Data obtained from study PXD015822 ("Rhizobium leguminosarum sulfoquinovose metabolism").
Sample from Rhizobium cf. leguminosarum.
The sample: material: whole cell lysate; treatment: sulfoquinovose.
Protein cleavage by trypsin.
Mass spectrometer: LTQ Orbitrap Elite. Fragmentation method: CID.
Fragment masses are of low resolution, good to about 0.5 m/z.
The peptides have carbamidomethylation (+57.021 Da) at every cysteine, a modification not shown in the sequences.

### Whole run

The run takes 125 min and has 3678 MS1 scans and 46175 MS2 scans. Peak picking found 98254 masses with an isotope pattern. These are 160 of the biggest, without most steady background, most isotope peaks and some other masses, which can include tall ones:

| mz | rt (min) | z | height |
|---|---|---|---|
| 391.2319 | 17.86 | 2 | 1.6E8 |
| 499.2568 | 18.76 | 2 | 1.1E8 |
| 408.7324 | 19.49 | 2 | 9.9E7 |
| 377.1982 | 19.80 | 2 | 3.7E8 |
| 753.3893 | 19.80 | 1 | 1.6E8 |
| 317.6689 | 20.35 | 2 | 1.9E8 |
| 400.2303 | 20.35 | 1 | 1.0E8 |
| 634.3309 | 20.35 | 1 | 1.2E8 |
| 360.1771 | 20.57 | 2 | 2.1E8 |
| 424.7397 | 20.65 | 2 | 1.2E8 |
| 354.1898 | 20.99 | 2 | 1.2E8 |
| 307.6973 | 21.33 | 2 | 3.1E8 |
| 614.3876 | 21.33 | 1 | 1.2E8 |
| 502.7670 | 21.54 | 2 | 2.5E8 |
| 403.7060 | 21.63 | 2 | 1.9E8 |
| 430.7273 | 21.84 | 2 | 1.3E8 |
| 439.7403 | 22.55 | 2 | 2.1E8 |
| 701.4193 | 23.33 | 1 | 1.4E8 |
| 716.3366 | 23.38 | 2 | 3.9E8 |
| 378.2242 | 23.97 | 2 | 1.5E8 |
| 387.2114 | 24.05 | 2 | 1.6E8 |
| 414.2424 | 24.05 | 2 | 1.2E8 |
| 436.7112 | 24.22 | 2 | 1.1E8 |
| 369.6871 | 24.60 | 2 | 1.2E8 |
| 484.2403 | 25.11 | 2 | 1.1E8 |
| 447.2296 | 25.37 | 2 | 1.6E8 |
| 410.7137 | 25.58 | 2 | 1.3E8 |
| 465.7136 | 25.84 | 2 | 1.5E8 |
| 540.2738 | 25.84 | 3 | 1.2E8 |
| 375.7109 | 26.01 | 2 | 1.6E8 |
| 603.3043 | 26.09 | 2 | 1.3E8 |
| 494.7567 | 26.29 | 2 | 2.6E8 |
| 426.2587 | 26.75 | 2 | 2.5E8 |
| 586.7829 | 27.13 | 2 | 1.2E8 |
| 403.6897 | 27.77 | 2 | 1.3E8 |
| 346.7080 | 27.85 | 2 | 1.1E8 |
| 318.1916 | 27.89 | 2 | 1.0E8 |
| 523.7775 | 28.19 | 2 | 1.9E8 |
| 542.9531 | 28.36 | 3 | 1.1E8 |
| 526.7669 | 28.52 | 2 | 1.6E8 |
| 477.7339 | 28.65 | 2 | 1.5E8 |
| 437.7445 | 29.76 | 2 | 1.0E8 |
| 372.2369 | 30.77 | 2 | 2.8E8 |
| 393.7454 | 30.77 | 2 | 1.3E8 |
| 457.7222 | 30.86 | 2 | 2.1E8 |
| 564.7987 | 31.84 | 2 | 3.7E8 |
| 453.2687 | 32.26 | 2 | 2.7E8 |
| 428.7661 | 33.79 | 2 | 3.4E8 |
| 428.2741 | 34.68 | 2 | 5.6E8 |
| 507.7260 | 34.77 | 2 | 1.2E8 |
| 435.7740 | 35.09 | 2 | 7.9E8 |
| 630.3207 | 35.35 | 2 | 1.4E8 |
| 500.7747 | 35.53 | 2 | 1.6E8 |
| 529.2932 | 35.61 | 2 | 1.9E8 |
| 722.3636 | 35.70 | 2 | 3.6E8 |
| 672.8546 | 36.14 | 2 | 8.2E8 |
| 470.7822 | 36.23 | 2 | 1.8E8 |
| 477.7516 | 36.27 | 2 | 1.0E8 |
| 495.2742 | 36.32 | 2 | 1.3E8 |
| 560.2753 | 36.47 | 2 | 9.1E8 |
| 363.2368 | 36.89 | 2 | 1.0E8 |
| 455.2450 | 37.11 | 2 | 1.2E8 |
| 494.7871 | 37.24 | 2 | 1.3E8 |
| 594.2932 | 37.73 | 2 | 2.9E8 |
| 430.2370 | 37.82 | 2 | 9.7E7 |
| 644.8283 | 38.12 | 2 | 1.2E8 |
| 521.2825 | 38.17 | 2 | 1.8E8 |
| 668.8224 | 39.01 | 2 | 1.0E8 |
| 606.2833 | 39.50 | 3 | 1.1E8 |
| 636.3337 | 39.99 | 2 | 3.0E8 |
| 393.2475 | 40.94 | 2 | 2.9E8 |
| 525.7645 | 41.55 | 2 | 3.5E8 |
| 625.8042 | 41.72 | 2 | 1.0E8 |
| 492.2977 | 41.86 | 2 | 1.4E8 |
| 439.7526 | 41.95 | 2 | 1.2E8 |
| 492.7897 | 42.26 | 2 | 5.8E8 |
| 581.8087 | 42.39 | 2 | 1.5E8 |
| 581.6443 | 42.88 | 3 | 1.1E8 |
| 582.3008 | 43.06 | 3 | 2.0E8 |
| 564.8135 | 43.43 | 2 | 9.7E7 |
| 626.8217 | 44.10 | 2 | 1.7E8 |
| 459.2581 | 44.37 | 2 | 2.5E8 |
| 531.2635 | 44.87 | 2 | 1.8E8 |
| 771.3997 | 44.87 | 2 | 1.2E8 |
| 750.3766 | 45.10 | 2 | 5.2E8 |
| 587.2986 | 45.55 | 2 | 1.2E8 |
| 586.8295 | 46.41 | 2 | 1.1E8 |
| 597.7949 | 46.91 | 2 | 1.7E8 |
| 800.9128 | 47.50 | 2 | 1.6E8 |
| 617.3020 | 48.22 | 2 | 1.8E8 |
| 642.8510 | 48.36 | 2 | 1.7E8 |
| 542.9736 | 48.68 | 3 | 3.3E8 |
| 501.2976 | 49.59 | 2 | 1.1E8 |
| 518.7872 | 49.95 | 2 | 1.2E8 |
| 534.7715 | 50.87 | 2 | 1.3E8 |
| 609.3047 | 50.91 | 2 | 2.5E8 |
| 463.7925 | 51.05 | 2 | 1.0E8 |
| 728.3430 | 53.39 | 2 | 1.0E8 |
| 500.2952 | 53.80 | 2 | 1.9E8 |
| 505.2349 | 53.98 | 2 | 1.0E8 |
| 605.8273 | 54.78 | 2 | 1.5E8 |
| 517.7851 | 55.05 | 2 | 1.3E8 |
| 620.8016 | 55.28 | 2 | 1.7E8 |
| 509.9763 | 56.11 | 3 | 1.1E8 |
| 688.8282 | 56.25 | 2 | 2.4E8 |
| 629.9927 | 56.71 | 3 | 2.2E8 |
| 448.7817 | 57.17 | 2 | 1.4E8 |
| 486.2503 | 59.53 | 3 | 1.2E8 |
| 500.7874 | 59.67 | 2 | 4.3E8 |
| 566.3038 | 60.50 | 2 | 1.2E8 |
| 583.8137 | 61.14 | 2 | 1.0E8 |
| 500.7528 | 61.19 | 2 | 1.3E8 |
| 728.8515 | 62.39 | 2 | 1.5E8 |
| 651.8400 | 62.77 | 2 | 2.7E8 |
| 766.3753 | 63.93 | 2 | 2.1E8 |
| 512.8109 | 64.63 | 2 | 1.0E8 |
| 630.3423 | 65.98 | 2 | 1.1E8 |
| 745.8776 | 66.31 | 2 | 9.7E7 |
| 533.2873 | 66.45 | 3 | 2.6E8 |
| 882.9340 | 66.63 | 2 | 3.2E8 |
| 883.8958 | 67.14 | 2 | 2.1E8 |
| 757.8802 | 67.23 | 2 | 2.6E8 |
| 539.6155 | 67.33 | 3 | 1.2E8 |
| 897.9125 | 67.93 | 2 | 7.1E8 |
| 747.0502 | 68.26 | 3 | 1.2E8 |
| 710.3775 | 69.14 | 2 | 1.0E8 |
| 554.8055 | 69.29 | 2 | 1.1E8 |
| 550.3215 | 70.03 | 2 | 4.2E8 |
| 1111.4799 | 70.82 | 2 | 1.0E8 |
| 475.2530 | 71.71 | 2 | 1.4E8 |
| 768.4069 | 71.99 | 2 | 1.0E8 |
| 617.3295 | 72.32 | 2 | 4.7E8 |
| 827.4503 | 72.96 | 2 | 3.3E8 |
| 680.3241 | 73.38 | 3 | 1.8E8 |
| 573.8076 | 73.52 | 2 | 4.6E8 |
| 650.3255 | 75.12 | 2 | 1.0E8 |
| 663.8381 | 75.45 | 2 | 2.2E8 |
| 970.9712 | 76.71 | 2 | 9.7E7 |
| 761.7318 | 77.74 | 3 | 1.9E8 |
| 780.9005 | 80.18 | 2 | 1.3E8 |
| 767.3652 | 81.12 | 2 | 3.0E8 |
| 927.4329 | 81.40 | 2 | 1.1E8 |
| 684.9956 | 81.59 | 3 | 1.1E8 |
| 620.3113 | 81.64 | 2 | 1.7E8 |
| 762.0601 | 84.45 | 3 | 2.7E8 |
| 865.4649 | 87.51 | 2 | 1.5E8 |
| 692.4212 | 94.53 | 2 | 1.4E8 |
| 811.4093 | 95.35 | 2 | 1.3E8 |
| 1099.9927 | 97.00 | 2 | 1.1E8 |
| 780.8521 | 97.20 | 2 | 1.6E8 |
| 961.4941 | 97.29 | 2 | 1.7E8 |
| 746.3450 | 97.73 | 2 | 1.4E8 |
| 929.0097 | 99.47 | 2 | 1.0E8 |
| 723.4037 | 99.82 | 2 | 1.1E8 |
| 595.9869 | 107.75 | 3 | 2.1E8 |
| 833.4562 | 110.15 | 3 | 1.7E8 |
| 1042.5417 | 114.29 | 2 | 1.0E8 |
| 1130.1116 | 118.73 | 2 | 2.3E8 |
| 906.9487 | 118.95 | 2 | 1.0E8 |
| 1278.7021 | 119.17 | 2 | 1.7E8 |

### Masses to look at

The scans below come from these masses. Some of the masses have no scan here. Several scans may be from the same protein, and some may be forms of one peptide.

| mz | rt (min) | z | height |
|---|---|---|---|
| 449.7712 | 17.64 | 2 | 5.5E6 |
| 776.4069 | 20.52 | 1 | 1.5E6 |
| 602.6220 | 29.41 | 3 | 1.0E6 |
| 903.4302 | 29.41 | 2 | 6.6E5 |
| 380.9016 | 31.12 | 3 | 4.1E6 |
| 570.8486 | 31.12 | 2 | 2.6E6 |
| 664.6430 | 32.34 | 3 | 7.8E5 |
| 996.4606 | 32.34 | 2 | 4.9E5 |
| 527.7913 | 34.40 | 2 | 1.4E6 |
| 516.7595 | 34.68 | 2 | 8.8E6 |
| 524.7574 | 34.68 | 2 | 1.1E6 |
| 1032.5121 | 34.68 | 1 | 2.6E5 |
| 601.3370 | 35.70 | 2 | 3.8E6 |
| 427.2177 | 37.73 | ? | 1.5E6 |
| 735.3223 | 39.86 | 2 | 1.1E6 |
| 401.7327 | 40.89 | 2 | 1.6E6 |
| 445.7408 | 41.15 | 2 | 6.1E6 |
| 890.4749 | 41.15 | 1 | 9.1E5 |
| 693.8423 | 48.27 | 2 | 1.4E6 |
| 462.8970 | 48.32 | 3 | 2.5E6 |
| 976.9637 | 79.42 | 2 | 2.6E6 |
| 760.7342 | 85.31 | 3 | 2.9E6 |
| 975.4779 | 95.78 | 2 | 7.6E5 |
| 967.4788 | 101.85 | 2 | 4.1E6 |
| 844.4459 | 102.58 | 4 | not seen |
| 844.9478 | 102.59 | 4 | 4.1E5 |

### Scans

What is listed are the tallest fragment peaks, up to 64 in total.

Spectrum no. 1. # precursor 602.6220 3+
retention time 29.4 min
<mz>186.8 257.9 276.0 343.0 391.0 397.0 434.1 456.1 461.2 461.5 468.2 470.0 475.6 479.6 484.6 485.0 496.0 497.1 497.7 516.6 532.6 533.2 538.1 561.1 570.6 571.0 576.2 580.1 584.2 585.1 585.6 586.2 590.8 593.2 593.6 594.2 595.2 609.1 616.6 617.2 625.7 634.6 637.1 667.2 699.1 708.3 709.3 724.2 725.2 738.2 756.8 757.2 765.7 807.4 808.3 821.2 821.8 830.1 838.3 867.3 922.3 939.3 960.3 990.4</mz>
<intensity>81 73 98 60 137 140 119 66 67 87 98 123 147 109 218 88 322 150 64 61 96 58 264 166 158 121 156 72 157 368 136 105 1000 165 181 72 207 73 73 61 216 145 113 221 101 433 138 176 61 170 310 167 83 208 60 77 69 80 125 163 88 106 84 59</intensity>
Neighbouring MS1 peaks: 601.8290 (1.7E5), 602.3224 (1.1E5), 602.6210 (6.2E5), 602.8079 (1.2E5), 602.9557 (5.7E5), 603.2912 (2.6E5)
ID: GGPKPTEAETNSVFDEK
Confidence: 99%
What each peak is: 276.0 -> y2, 391.0 -> y3, 637.1 -> y5, 724.2 -> y6, 838.3 -> y7, 939.3 -> y8, 470.0 -> y8^2+, 667.2 -> b7, 738.2 -> b8, 867.3 -> b9, 434.1 -> b9^2+, 484.6 -> b10^2+, 585.1 -> b12^2+, 708.3 -> b14^2+, 765.7 -> b15^2+, 830.1 -> b16^2+, 922.3 -> y8-NH3, 461.2 -> y8-H2O^2+, 475.6 -> b10-H2O^2+, 576.2 -> b12-H2O^2+, 756.8 -> b15-H2O^2+, 538.1 -> y4 or b6, 625.7 -> b13-H2O^2+ or y11-H2O^2+, 634.6 -> y11^2+ or b13^2+, 725.2 -> y6 13C

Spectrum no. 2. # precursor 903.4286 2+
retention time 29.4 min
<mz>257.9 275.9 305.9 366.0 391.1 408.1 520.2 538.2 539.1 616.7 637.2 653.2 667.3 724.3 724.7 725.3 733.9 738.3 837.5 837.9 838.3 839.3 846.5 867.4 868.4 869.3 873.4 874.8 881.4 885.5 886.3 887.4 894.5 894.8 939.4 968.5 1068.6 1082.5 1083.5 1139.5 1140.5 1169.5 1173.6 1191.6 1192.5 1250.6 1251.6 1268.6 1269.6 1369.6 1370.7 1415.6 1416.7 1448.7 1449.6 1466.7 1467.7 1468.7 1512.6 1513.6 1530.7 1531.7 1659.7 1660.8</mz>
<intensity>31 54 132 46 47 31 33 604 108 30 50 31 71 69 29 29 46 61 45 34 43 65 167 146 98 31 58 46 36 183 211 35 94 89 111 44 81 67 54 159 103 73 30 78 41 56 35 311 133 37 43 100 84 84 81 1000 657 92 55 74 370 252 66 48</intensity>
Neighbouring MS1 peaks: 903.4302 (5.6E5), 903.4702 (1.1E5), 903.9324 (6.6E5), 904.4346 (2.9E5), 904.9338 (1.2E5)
Same neutral mass as scan 1, at another charge and at about the same time. Shared peaks include scan 1's b7, b8, b9, y3, y5, y6 and y8.
ID: GGPKPTEAETNSVFDEK
Confidence: 99%
What each peak is: 391.1 -> y3, 538.2 -> y4, 637.2 -> y5, 724.3 -> y6, 939.4 -> y8, 1068.6 -> y9, 1139.5 -> y10, 1268.6 -> y11, 1369.6 -> y12, 1466.7 -> y13, 733.9 -> y13^2+, 846.5 -> y15^2+, 874.8 -> y16^2+, 667.3 -> b7, 738.3 -> b8, 867.4 -> b9, 968.5 -> b10, 1082.5 -> b11, 1169.5 -> b12, 1415.6 -> b14, 1530.7 -> b15, 1659.7 -> b16, 1512.6 -> b15-H2O, 1513.6 -> b15-NH3, 839.3 -> a9, 894.5 -> p-H2O^2+, 539.1 -> y4 13C, 868.4 -> b9 13C, 1083.5 -> b11 13C, 1140.5 -> y10 13C, 1269.6 -> y11 13C, 1416.7 -> b14 13C, 1467.7 -> y13 13C, 1531.7 -> b15 13C, 1660.8 -> b16 13C

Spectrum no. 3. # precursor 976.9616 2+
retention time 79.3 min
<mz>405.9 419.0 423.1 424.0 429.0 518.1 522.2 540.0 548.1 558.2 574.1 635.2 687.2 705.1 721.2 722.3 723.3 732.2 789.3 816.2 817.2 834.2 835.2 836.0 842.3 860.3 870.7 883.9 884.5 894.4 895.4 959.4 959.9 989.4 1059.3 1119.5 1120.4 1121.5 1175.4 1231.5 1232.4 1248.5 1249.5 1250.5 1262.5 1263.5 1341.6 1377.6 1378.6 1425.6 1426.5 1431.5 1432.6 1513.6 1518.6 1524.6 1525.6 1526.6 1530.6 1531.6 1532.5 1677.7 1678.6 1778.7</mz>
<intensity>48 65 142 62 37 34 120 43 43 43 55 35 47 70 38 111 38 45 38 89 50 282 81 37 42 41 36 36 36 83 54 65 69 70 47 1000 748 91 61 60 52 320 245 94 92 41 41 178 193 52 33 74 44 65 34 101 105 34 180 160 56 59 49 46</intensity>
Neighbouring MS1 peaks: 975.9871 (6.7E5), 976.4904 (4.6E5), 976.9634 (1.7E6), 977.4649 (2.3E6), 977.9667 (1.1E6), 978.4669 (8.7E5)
ID: GEIEFEEPQGDSLVFTR
Confidence: 99%
What each peak is: 423.1 -> y3, 522.2 -> y4, 635.2 -> y5, 722.3 -> y6, 894.4 -> y8, 1119.5 -> y10, 1248.5 -> y11, 1377.6 -> y12, 1524.6 -> y13, 883.9 -> y15^2+, 429.0 -> b4, 705.1 -> b6, 834.2 -> b7, 1059.3 -> b9, 1431.5 -> b13, 1530.6 -> b14, 1677.7 -> b15, 1778.7 -> b16, 558.2 -> b5-H2O, 687.2 -> b6-H2O, 816.2 -> b7-H2O, 1513.6 -> b14-NH3, 548.1 -> a5, 723.3 -> y6 13C, 835.2 -> b7 13C, 895.4 -> y8 13C, 1120.4 -> y10 13C, 1249.5 -> y11 13C, 1378.6 -> y12 13C, 1432.6 -> b13 13C, 1525.6 -> y13 13C, 1531.6 -> b14 13C, 1678.6 -> b15 13C

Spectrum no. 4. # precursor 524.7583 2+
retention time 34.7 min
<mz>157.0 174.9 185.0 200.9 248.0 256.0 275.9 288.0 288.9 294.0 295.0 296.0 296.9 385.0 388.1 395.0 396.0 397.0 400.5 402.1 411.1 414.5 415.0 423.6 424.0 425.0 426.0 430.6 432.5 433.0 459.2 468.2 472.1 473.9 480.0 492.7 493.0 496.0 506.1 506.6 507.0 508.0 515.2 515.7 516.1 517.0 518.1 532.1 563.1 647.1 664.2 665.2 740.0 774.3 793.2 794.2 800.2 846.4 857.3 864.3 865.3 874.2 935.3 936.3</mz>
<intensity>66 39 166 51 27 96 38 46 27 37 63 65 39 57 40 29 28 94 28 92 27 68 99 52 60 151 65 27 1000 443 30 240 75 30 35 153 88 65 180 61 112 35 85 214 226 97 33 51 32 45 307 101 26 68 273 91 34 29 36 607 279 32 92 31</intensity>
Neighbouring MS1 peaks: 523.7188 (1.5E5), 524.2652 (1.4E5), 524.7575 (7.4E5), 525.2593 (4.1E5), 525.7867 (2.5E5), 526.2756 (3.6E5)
ID: LAAEM(+15.99)DNLR
Confidence: 99%
What each peak is: 174.9 -> y1, 288.0 -> y2, 402.1 -> y3, 664.2 -> y5, 793.2 -> y6, 397.0 -> y6^2+, 864.3 -> y7, 432.5 -> y7^2+, 935.3 -> y8, 468.2 -> y8^2+, 185.0 -> b2, 256.0 -> b3, 532.1 -> b5, 647.1 -> b6, 874.2 -> b8, 857.3 -> b8-NH3, 515.7 -> p-H2O^2+, 665.2 -> y5 13C, 794.2 -> y6 13C, 865.3 -> y7 13C, 936.3 -> y8 13C

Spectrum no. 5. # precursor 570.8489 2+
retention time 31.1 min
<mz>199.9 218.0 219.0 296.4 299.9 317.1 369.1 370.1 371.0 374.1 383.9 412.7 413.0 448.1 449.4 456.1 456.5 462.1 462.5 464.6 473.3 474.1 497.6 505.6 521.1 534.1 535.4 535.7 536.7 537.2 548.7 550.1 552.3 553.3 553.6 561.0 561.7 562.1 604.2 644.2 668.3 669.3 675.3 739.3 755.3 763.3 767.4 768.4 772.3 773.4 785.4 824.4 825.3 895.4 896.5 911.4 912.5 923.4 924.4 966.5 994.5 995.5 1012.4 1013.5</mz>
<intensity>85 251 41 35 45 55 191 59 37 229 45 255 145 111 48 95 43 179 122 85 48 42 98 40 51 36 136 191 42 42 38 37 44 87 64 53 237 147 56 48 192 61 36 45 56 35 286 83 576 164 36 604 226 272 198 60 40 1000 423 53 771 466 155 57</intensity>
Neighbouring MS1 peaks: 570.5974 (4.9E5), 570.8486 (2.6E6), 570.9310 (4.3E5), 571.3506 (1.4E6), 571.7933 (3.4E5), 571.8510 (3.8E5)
ID: VLRPAMVGVAK
Confidence: 99%
What each peak is: 218.0 -> y2, 317.1 -> y3, 374.1 -> y4, 473.3 -> y5, 604.2 -> y6, 675.3 -> y7, 772.3 -> y8, 464.6 -> y9^2+, 369.1 -> b3, 537.2 -> b5, 668.3 -> b6, 767.4 -> b7, 824.4 -> b8, 412.7 -> b8^2+, 923.4 -> b9, 462.1 -> b9^2+, 994.5 -> b10, 755.3 -> y8-NH3, 911.4 -> y9-NH3, 448.1 -> b4-H2O, 895.4 -> a9, 966.5 -> a10, 561.7 -> p-H2O^2+, 370.1 -> b3 13C, 669.3 -> b6 13C, 768.4 -> b7 13C, 773.4 -> y8 13C, 825.3 -> b8 13C, 912.5 -> y9-NH3 13C, 924.4 -> b9 13C, 995.5 -> b10 13C

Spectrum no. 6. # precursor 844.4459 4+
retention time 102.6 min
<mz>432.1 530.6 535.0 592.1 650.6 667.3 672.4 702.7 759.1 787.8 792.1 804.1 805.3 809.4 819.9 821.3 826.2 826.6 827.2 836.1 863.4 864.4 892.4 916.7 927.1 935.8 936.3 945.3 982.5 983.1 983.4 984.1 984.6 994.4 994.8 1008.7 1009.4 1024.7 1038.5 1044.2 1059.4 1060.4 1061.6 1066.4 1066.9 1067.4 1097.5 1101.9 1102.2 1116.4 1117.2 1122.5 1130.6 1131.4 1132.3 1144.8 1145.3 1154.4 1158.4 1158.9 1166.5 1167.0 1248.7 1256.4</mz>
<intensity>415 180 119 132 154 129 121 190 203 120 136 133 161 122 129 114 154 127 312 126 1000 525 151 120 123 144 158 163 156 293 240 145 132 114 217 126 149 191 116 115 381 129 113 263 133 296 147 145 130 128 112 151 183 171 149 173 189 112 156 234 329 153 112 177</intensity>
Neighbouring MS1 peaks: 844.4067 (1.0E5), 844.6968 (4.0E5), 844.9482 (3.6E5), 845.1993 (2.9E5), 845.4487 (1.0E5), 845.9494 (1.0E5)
ID: TPMVWDSQVAQGGFSTVKPWLPVPVEHILR
Confidence: 99%
What each peak is: 667.3 -> y5, 863.4 -> y7, 432.1 -> y7^2+, 1059.4 -> y9, 892.4 -> y15^2+, 936.3 -> y16^2+, 1130.6 -> y20^2+, 1166.5 -> y21^2+, 945.3 -> b8, 1101.9 -> b20^2+, 1158.4 -> b21^2+, 1256.4 -> b23^2+, 1097.5 -> b10-H2O, 1009.4 -> y17^2+ or b19^2+, 864.4 -> y7 13C, 1060.4 -> y9 13C

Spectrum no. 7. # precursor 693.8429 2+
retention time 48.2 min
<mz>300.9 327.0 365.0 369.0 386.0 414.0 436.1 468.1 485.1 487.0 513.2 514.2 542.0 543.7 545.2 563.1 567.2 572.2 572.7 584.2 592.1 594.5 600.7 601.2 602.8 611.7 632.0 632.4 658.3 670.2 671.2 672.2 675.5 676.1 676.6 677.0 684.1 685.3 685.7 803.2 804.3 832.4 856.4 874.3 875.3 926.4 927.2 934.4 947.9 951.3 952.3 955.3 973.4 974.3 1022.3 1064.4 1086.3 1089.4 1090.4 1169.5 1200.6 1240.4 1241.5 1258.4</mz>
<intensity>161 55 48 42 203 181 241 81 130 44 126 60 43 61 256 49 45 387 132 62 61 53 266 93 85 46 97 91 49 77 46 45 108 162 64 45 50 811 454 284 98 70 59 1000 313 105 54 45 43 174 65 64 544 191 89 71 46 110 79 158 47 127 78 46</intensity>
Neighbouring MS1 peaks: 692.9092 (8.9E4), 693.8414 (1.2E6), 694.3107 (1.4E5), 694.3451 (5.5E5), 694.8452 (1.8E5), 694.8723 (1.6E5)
ID: WGGLVADHDAFAK
Confidence: 99%
What each peak is: 365.0 -> y3, 436.1 -> y4, 803.2 -> y7, 874.3 -> y8, 973.4 -> y9, 487.0 -> y9^2+, 1086.3 -> y10, 543.7 -> y10^2+, 572.2 -> y11^2+, 1200.6 -> y12, 600.7 -> y12^2+, 300.9 -> b3, 414.0 -> b4, 513.2 -> b5, 584.2 -> b6, 951.3 -> b9, 1022.3 -> b10, 1169.5 -> b11, 1240.4 -> b12, 670.2 -> y6-H2O, 856.4 -> y8-H2O, 955.3 -> y9-H2O, 567.2 -> b6-NH3, 386.0 -> a4, 485.1 -> a5, 685.7 -> p-NH3^2+, 804.3 -> y7 13C, 875.3 -> y8 13C, 952.3 -> b9 13C, 974.3 -> y9 13C, 1241.5 -> b12 13C

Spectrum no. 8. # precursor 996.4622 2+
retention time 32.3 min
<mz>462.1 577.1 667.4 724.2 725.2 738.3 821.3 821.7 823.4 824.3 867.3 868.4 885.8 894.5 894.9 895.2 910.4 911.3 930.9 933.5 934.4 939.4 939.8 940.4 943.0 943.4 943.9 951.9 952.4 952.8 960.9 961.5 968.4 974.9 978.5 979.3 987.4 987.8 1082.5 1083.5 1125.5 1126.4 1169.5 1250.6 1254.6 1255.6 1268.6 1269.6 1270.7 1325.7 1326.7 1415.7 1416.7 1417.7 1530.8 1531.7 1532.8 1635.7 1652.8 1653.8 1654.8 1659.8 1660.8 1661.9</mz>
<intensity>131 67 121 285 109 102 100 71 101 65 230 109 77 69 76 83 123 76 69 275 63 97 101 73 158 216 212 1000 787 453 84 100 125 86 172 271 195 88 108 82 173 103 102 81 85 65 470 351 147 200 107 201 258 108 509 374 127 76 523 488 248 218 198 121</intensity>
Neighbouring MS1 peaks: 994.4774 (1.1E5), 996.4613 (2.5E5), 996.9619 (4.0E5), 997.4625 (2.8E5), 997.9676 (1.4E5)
Compared with scan 1, this peptide measures about 186.07 Da heavier. Shared peaks include that scan's b7, b8 and b9. Moved by the same mass: scan 1's y2 to 462.1 (y4 here), y5 to 823.4 (y7 here), y6 to 910.4 (y8 here), y8 to 1125.5 (y10 here).
ID: GGPKPTEAETNSVFDEKDA
Confidence: 99%
What each peak is: 462.1 -> y4, 724.2 -> y6, 823.4 -> y7, 910.4 -> y8, 1125.5 -> y10, 1254.6 -> y11, 1325.7 -> y12, 1652.8 -> y15, 939.4 -> y17^2+, 667.4 -> b7, 738.3 -> b8, 867.3 -> b9, 968.4 -> b10, 1082.5 -> b11, 1169.5 -> b12, 1268.6 -> b13, 1415.7 -> b14, 1530.8 -> b15, 1659.8 -> b16, 894.9 -> b17^2+, 951.9 -> b18^2+, 1635.7 -> y15-NH3, 1250.6 -> b13-H2O, 987.4 -> p-H2O^2+, 725.2 -> y6 13C, 824.3 -> y7 13C, 868.4 -> b9 13C, 911.3 -> y8 13C, 1083.5 -> b11 13C, 1126.4 -> y10 13C, 1255.6 -> y11 13C, 1269.6 -> b13 13C, 1326.7 -> y12 13C, 1531.7 -> b15 13C, 1653.8 -> y15 13C, 1660.8 -> b16 13C

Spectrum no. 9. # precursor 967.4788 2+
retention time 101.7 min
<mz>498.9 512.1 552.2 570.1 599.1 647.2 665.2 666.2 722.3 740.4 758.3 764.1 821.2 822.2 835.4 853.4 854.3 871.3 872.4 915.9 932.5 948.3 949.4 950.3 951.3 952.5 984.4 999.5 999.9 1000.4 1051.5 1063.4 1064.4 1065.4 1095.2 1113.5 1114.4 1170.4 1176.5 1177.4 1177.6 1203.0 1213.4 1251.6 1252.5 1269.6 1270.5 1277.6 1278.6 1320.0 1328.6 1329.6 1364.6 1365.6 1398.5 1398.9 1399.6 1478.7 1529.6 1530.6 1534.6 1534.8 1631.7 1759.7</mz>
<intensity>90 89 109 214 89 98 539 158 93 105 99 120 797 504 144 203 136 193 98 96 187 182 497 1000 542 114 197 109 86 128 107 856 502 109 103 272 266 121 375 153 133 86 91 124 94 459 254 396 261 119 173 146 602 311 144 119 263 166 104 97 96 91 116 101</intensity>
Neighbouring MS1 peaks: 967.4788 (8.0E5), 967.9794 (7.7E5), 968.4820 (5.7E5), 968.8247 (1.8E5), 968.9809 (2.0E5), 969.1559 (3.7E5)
ID: AAADAGLSTLIEGVEMTER
Confidence: 99%
What each peak is: 665.2 -> y5, 764.1 -> y6, 821.2 -> y7, 950.3 -> y8, 1063.4 -> y9, 1176.5 -> y10, 1277.6 -> y11, 1364.6 -> y12, 1534.6 -> y14, 570.1 -> b7, 758.3 -> b9, 871.3 -> b10, 984.4 -> b11, 1113.5 -> b12, 1170.4 -> b13, 1269.6 -> b14, 1398.5 -> b15, 1529.6 -> b16, 1759.7 -> b18, 647.2 -> y5-H2O, 552.2 -> b7-H2O, 1251.6 -> b14-H2O, 666.2 -> y5 13C, 822.2 -> y7 13C, 872.4 -> b10 13C, 951.3 -> y8 13C, 1064.4 -> y9 13C, 1177.4 -> y10 13C, 1252.5 -> b14-H2O 13C, 1270.5 -> b14 13C, 1278.6 -> y11 13C, 1365.6 -> y12 13C, 1530.6 -> b16 13C

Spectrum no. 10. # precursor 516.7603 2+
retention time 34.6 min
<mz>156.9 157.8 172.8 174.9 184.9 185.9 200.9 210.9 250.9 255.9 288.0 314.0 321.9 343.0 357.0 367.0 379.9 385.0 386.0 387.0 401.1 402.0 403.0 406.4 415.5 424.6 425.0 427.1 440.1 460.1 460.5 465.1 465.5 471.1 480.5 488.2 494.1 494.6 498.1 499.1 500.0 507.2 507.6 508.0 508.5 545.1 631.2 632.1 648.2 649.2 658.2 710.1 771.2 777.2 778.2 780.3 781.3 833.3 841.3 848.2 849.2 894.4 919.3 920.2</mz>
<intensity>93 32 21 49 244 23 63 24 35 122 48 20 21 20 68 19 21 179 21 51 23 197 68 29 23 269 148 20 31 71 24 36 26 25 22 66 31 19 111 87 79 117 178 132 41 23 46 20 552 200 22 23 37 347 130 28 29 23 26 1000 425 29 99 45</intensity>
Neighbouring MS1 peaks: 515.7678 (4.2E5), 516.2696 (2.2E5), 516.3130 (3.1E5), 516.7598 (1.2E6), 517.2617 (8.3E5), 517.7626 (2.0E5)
Against scan 4, this peptide measures about 16.00 Da lighter. Recurring here: scan 4's b2, b3, y1, y2 and y3. Shifted by that mass, divided by the ion's charge: scan 4's y5 to 648.2, y6 to 777.2, y7 to 848.2, y7^2+ to 424.6, y8 to 919.3.
ID: LAAEMDNLR
Confidence: 99%
What each peak is: 174.9 -> y1, 288.0 -> y2, 402.0 -> y3, 648.2 -> y5, 777.2 -> y6, 848.2 -> y7, 424.6 -> y7^2+, 919.3 -> y8, 460.1 -> y8^2+, 184.9 -> b2, 255.9 -> b3, 385.0 -> b4, 367.0 -> b4-H2O, 498.1 -> b5-H2O, 841.3 -> b8-NH3, 357.0 -> a4, 156.9 -> y1-H2O or a2, 507.6 -> p-H2O^2+, 386.0 -> b4 13C, 403.0 -> y3 13C, 649.2 -> y5 13C, 778.2 -> y6 13C, 849.2 -> y7 13C, 920.2 -> y8 13C

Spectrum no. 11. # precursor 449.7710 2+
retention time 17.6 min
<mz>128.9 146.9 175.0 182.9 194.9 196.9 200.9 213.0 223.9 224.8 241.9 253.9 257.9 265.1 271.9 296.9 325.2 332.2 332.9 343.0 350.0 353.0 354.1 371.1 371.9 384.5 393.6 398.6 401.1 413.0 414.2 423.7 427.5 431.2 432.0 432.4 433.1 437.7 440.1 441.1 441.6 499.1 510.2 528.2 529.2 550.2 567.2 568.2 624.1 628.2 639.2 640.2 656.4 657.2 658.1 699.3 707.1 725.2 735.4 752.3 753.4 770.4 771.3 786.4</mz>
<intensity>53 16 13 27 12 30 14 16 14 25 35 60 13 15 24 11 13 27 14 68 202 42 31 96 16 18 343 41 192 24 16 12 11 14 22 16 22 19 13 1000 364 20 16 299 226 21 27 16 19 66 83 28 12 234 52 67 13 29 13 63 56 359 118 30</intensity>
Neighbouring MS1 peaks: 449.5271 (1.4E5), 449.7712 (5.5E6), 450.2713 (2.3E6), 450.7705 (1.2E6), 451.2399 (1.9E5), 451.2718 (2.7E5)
ID: KLEPVGQK
Confidence: 99%
What each peak is: 332.2 -> y3, 528.2 -> y5, 657.2 -> y6, 770.4 -> y7, 241.9 -> b2, 371.1 -> b3, 567.2 -> b5, 639.2 -> y6-H2O, 353.0 -> b3-H2O, 550.2 -> b5-NH3, 343.0 -> a3, 441.6 -> p-NH3^2+, 658.1 -> y6 13C, 771.3 -> y7 13C

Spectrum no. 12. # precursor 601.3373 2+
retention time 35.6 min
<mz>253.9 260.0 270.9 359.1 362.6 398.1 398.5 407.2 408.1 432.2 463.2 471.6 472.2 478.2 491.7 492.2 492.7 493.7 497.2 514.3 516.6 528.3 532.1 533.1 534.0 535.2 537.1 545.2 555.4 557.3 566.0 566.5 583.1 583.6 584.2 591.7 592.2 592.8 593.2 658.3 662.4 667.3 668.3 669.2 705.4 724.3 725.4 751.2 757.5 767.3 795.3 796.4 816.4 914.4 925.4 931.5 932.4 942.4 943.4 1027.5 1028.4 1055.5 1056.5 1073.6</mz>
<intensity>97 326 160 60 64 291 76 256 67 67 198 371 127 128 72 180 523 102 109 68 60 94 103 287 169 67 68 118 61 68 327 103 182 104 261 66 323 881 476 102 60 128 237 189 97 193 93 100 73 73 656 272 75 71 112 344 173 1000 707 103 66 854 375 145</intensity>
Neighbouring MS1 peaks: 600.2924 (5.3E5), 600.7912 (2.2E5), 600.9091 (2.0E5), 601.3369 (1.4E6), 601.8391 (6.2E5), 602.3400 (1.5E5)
ID: NRPENLAFLK
Confidence: 99%
What each peak is: 260.0 -> y2, 407.2 -> y3, 478.2 -> y4, 705.4 -> y6, 931.5 -> y8, 497.2 -> b4, 724.3 -> b6, 362.6 -> b6^2+, 795.3 -> b7, 942.4 -> b8, 471.6 -> b8^2+, 1055.5 -> b9, 528.3 -> b9^2+, 816.4 -> y7-H2O, 925.4 -> b8-NH3, 767.3 -> a7, 1027.5 -> a9, 592.8 -> p-H2O^2+, 408.1 -> y3 13C, 725.4 -> b6 13C, 796.4 -> b7 13C, 932.4 -> y8 13C, 943.4 -> b8 13C, 1056.5 -> b9 13C

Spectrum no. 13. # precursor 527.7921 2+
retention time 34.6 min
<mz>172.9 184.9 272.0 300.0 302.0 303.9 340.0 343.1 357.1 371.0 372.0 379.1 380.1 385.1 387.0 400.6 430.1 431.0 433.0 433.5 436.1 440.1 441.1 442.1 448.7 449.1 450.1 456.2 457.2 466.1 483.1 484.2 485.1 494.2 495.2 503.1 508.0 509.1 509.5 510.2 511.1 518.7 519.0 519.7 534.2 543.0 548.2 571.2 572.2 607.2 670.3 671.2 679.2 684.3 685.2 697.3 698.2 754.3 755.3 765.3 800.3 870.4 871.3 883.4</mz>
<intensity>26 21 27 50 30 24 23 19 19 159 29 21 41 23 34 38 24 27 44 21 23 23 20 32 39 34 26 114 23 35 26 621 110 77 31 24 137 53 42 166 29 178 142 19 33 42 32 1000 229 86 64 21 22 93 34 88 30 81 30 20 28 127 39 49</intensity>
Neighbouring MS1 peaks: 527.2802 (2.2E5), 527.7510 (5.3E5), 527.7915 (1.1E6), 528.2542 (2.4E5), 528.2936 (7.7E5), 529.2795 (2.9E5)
ID: ALDAIPPETK
Confidence: 90%
What each peak is: 571.2 -> y5, 684.3 -> y6, 870.4 -> y8, 300.0 -> b3, 371.0 -> b4, 484.2 -> b5, 466.1 -> b5-H2O, 272.0 -> a3, 343.1 -> a4, 456.2 -> y4-H2O or a5, 518.7 -> p-H2O^2+, 372.0 -> b4 13C, 485.1 -> b5 13C, 572.2 -> y5 13C, 685.2 -> y6 13C, 871.3 -> y8 13C

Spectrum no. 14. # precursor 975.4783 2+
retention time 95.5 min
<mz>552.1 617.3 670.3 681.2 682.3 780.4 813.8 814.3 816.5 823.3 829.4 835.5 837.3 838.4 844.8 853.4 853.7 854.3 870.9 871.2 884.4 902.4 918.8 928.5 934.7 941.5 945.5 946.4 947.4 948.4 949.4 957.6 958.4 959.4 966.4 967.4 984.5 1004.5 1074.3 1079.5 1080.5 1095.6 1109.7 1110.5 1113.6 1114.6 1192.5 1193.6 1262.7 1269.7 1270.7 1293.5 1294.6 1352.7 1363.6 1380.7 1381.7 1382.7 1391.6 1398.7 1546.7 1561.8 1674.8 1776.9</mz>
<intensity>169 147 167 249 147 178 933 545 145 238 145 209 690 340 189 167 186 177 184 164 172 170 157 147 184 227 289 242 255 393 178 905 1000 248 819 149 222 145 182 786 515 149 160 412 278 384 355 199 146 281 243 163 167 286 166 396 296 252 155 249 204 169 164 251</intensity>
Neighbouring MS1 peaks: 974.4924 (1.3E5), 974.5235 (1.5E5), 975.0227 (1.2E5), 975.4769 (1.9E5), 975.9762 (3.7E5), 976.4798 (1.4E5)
Relative to scan 9, this peptide measures about 16.00 Da heavier. The peaks in common include scan 9's b11, b12, b14 and b15. Shifted by that mass: that scan's y5 to 681.2, y6 to 780.4, y7 to 837.3, y9 to 1079.5, y10 to 1192.5.
ID: AAADAGLSTLIEGVEM(+15.99)TER
Confidence: 99%
What each peak is: 552.1 -> y4, 681.2 -> y5, 780.4 -> y6, 837.3 -> y7, 1079.5 -> y9, 1192.5 -> y10, 1293.5 -> y11, 1380.7 -> y12, 984.5 -> b11, 1113.6 -> b12, 1269.7 -> b14, 1398.7 -> b15, 948.4 -> y8-H2O, 853.4 -> b10-H2O, 1095.6 -> b12-H2O, 838.4 -> y7 13C, 1080.5 -> y9 13C, 1193.6 -> y10 13C, 1270.7 -> b14 13C, 1294.6 -> y11 13C, 1381.7 -> y12 13C

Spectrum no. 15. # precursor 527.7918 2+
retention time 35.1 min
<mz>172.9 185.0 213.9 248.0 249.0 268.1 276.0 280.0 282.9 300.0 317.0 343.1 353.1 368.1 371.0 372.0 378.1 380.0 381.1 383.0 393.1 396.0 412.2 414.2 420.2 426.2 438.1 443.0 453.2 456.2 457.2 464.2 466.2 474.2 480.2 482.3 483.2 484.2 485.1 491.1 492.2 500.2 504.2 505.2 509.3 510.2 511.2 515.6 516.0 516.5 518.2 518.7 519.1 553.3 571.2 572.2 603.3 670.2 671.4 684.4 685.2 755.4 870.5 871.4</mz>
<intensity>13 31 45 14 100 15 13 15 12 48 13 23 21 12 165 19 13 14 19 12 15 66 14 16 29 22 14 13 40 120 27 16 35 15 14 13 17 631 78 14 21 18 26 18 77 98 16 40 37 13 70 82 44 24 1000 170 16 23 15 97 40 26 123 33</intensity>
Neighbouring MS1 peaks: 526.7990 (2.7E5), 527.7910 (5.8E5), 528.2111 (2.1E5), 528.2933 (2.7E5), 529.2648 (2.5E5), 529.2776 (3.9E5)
Same precursor as scan 13. Shared peaks include that scan's b3, b4, b5, y5, y6 and y8.
ID: ALDAIPPETK
Confidence: 99%
What each peak is: 571.2 -> y5, 684.4 -> y6, 755.4 -> y7, 870.5 -> y8, 492.2 -> y9^2+, 185.0 -> b2, 300.0 -> b3, 371.0 -> b4, 484.2 -> b5, 353.1 -> b4-H2O, 466.2 -> b5-H2O, 343.1 -> a4, 456.2 -> y4-H2O or a5, 518.7 -> p-H2O^2+, 372.0 -> b4 13C, 485.1 -> b5 13C, 572.2 -> y5 13C, 871.4 -> y8 13C

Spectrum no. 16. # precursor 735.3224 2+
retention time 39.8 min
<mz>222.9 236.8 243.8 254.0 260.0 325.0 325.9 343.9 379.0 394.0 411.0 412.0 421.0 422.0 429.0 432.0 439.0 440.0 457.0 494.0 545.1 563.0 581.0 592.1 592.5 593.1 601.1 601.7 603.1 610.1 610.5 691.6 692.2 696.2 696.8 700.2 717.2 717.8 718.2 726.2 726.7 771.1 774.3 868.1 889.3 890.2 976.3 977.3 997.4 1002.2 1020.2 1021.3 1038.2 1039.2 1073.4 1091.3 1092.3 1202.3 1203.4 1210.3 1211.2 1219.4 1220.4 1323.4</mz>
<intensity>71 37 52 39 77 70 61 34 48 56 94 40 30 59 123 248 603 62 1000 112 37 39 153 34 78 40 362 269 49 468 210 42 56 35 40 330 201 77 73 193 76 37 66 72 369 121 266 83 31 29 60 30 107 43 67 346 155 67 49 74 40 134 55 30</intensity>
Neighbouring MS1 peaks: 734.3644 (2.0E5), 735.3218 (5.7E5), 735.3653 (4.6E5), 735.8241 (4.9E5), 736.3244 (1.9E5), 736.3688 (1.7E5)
ID: SYQDSN(+0.98)GDGIGDLK
Confidence: 99%
What each peak is: 260.0 -> y2, 432.0 -> y4, 545.1 -> y5, 717.2 -> y7, 774.3 -> y8, 889.3 -> y9, 976.3 -> y10, 1091.3 -> y11, 1219.4 -> y12, 610.1 -> y12^2+, 379.0 -> b3, 494.0 -> b4, 581.0 -> b5, 696.2 -> b6, 868.1 -> b8, 1038.2 -> b10, 1210.3 -> b12, 1323.4 -> b13, 700.2 -> y7-NH3, 1073.4 -> y11-H2O, 1202.3 -> y12-NH3, 601.1 -> y12-H2O^2+, 563.0 -> b5-H2O, 1020.2 -> b10-H2O, 222.9 -> a2, 726.2 -> p-H2O^2+, 890.2 -> y9 13C, 977.3 -> y10 13C, 1039.2 -> b10 13C, 1092.3 -> y11 13C, 1203.4 -> y12-NH3 13C, 1211.2 -> b12 13C, 1220.4 -> y12 13C

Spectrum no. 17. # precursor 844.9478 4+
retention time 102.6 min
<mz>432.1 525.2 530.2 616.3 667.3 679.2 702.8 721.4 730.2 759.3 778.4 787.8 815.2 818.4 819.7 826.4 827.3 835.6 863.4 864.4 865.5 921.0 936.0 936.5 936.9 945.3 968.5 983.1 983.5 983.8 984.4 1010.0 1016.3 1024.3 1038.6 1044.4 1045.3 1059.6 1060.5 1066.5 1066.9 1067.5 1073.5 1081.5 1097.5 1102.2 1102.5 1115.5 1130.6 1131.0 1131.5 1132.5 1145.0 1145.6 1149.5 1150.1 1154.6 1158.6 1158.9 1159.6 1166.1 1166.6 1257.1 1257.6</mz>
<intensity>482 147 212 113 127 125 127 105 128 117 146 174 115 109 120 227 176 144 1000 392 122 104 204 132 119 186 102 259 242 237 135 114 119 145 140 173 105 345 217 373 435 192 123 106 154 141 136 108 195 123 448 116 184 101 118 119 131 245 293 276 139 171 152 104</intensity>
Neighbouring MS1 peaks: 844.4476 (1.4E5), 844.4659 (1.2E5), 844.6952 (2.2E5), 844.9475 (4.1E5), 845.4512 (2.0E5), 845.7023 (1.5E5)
ID: TPMVWDSQVAQGGFSTVKPWLPVPVEHILR with an M+2 precursor
Confidence: 98%
What each peak is: 667.3 -> y5, 863.4 -> y7, 432.1 -> y7^2+, 1059.6 -> y9, 936.0 -> y16^2+, 1066.9 -> y19^2+, 1130.6 -> y20^2+, 1166.1 -> y21^2+, 730.2 -> b6, 945.3 -> b8, 1044.4 -> b9, 1115.5 -> b10, 1102.2 -> b20^2+, 1158.6 -> b21^2+, 1097.5 -> b10-H2O, 864.4 -> y7 13C, 1045.3 -> b9 13C, 1060.5 -> y9 13C

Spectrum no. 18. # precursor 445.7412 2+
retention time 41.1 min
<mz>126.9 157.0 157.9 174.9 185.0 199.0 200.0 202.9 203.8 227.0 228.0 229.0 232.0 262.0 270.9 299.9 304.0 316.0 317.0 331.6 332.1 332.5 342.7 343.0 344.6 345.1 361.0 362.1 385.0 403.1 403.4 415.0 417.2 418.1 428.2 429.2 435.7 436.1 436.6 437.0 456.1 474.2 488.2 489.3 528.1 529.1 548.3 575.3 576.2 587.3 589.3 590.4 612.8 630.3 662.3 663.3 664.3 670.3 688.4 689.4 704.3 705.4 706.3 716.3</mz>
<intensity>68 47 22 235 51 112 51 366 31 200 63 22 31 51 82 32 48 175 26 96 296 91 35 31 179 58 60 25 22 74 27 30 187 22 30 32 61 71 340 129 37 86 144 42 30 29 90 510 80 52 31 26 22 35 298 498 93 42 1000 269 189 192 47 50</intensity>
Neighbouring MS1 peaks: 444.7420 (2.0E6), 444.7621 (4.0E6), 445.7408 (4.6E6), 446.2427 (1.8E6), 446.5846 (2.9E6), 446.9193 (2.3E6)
ID: AMLSALER
Confidence: 99%
What each peak is: 304.0 -> y2, 417.2 -> y3, 488.2 -> y4, 575.3 -> y5, 688.4 -> y6, 344.6 -> y6^2+, 202.9 -> b2, 316.0 -> b3, 403.1 -> b4, 474.2 -> b5, 587.3 -> b6, 716.3 -> b7, 670.3 -> y6-H2O, 185.0 -> b2-H2O, 456.1 -> b5-H2O, 174.9 -> a2 or y1, 436.6 -> p-H2O^2+, 418.1 -> y3 13C, 489.3 -> y4 13C, 576.2 -> y5 13C, 689.4 -> y6 13C

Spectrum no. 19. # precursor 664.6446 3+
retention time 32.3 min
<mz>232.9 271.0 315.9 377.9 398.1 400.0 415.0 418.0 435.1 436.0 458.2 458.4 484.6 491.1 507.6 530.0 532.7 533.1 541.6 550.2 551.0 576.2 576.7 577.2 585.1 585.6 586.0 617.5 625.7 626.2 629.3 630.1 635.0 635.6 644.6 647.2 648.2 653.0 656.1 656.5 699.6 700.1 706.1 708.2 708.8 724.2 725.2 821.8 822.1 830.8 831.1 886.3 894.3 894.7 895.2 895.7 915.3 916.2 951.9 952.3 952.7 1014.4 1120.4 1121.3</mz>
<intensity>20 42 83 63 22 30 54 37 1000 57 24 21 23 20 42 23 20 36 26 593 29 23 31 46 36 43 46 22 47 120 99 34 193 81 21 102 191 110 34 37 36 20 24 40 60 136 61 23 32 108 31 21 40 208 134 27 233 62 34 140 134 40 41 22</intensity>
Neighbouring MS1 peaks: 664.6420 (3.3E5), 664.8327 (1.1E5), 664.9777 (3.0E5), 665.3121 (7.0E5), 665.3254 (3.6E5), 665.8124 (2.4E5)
The same neutral mass as scan 8, at another charge and at about the same time. The peaks in common include that scan's b17^2+, b18^2+ and y6.
ID: GGPKPTEAETNSVFDEKDA
Confidence: 90%
What each peak is: 577.2 -> y5, 724.2 -> y6, 635.0 -> b13^2+, 830.8 -> b16^2+, 894.7 -> b17^2+, 952.3 -> b18^2+, 626.2 -> b13-H2O^2+ or b13-NH3^2+, 725.2 -> y6 13C

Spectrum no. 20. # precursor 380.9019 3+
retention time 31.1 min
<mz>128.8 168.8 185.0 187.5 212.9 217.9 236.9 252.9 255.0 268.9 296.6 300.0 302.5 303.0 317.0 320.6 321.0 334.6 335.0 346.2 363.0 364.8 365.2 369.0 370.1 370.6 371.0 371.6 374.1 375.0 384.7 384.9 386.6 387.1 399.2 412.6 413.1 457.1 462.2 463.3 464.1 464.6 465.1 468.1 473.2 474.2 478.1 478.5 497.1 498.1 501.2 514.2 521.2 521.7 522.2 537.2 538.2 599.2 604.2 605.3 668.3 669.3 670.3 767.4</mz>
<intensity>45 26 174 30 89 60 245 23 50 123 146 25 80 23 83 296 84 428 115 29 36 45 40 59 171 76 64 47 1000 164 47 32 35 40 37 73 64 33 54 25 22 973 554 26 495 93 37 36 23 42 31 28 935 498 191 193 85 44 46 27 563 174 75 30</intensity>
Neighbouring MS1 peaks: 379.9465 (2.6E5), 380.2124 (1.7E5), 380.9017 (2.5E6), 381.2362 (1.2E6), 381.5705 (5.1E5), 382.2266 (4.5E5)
Same neutral mass as scan 5, at another charge and at about the same time. The peaks in common include scan 5's b7, b8^2+, b9^2+, y3, y4, y5, y6 and y9^2+.
ID: VLRPAMVGVAK
Confidence: 99%
What each peak is: 317.0 -> y3, 374.1 -> y4, 473.2 -> y5, 236.9 -> y5^2+, 604.2 -> y6, 386.6 -> y8^2+, 464.6 -> y9^2+, 521.2 -> y10^2+, 212.9 -> b2, 537.2 -> b5, 268.9 -> b5^2+, 668.3 -> b6, 334.6 -> b6^2+, 767.4 -> b7, 412.6 -> b8^2+, 462.2 -> b9^2+, 185.0 -> a2 or b3^2+, 375.0 -> y4 13C, 474.2 -> y5 13C, 538.2 -> b5 13C, 669.3 -> b6 13C

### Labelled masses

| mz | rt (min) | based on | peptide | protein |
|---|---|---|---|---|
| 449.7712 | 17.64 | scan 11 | KLEPVGQK | grpE |
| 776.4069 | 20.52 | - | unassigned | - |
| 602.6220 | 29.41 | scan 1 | GGPKPTEAETNSVFDEK | grpE |
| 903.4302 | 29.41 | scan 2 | GGPKPTEAETNSVFDEK | grpE |
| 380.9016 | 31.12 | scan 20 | VLRPAMVGVAK | grpE |
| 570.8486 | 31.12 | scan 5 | VLRPAMVGVAK | grpE |
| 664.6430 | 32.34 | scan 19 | GGPKPTEAETNSVFDEKDA | grpE |
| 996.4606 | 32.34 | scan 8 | GGPKPTEAETNSVFDEKDA | grpE |
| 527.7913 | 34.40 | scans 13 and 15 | ALDAIPPETK | grpE |
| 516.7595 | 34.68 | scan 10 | LAAEMDNLR | grpE |
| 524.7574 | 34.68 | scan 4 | LAAEM(+15.99)DNLR | grpE |
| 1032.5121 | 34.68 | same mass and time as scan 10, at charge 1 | LAAEMDNLR | grpE |
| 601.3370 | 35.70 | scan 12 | NRPENLAFLK | Alpha-glucosidase (A0A179BHT4) |
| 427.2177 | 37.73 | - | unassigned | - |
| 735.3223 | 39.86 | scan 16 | SYQDSN(+0.98)GDGIGDLK | Alpha-glucosidase (A0A179BHT4) |
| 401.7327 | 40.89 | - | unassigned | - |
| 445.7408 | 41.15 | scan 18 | AMLSALER | grpE |
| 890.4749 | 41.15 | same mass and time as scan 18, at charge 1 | AMLSALER | grpE |
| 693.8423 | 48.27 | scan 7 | WGGLVADHDAFAK | Alpha-glucosidase (A0A179BHT4) |
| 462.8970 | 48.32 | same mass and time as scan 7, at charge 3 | WGGLVADHDAFAK | Alpha-glucosidase (A0A179BHT4) |
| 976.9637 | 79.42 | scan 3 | GEIEFEEPQGDSLVFTR | Alpha-glucosidase (A0A179BHT4) |
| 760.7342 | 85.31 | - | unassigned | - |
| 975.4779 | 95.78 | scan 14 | AAADAGLSTLIEGVEM(+15.99)TER | grpE |
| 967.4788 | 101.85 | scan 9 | AAADAGLSTLIEGVEMTER | grpE |
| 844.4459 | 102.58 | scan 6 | TPMVWDSQVAQGGFSTVKPWLPVPVEHILR | Alpha-glucosidase (A0A179BHT4) |
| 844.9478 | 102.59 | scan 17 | TPMVWDSQVAQGGFSTVKPWLPVPVEHILR with an M+2 precursor | Alpha-glucosidase (A0A179BHT4) |

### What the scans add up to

- Scans 1, 2, 4, 5, 8, 9, 10, 11, 13, 14, 15, 18, 19 and 20: 8 peptides of Protein GrpE (grpE, A0A7Y2R2V3, Rhizobium laguerreae). These scans cover residues 57-65, 97-133, 138-145 and 181-210 of its 210 residues.
- Scans 3, 6, 7, 12, 16 and 17: 5 peptides of Alpha-glucosidase (A4U53_28915, A0A179BHT4, Rhizobium leguminosarum). These scans cover residues 28-41, 253-262, 351-363, 416-445 and 477-493 of its 550 residues.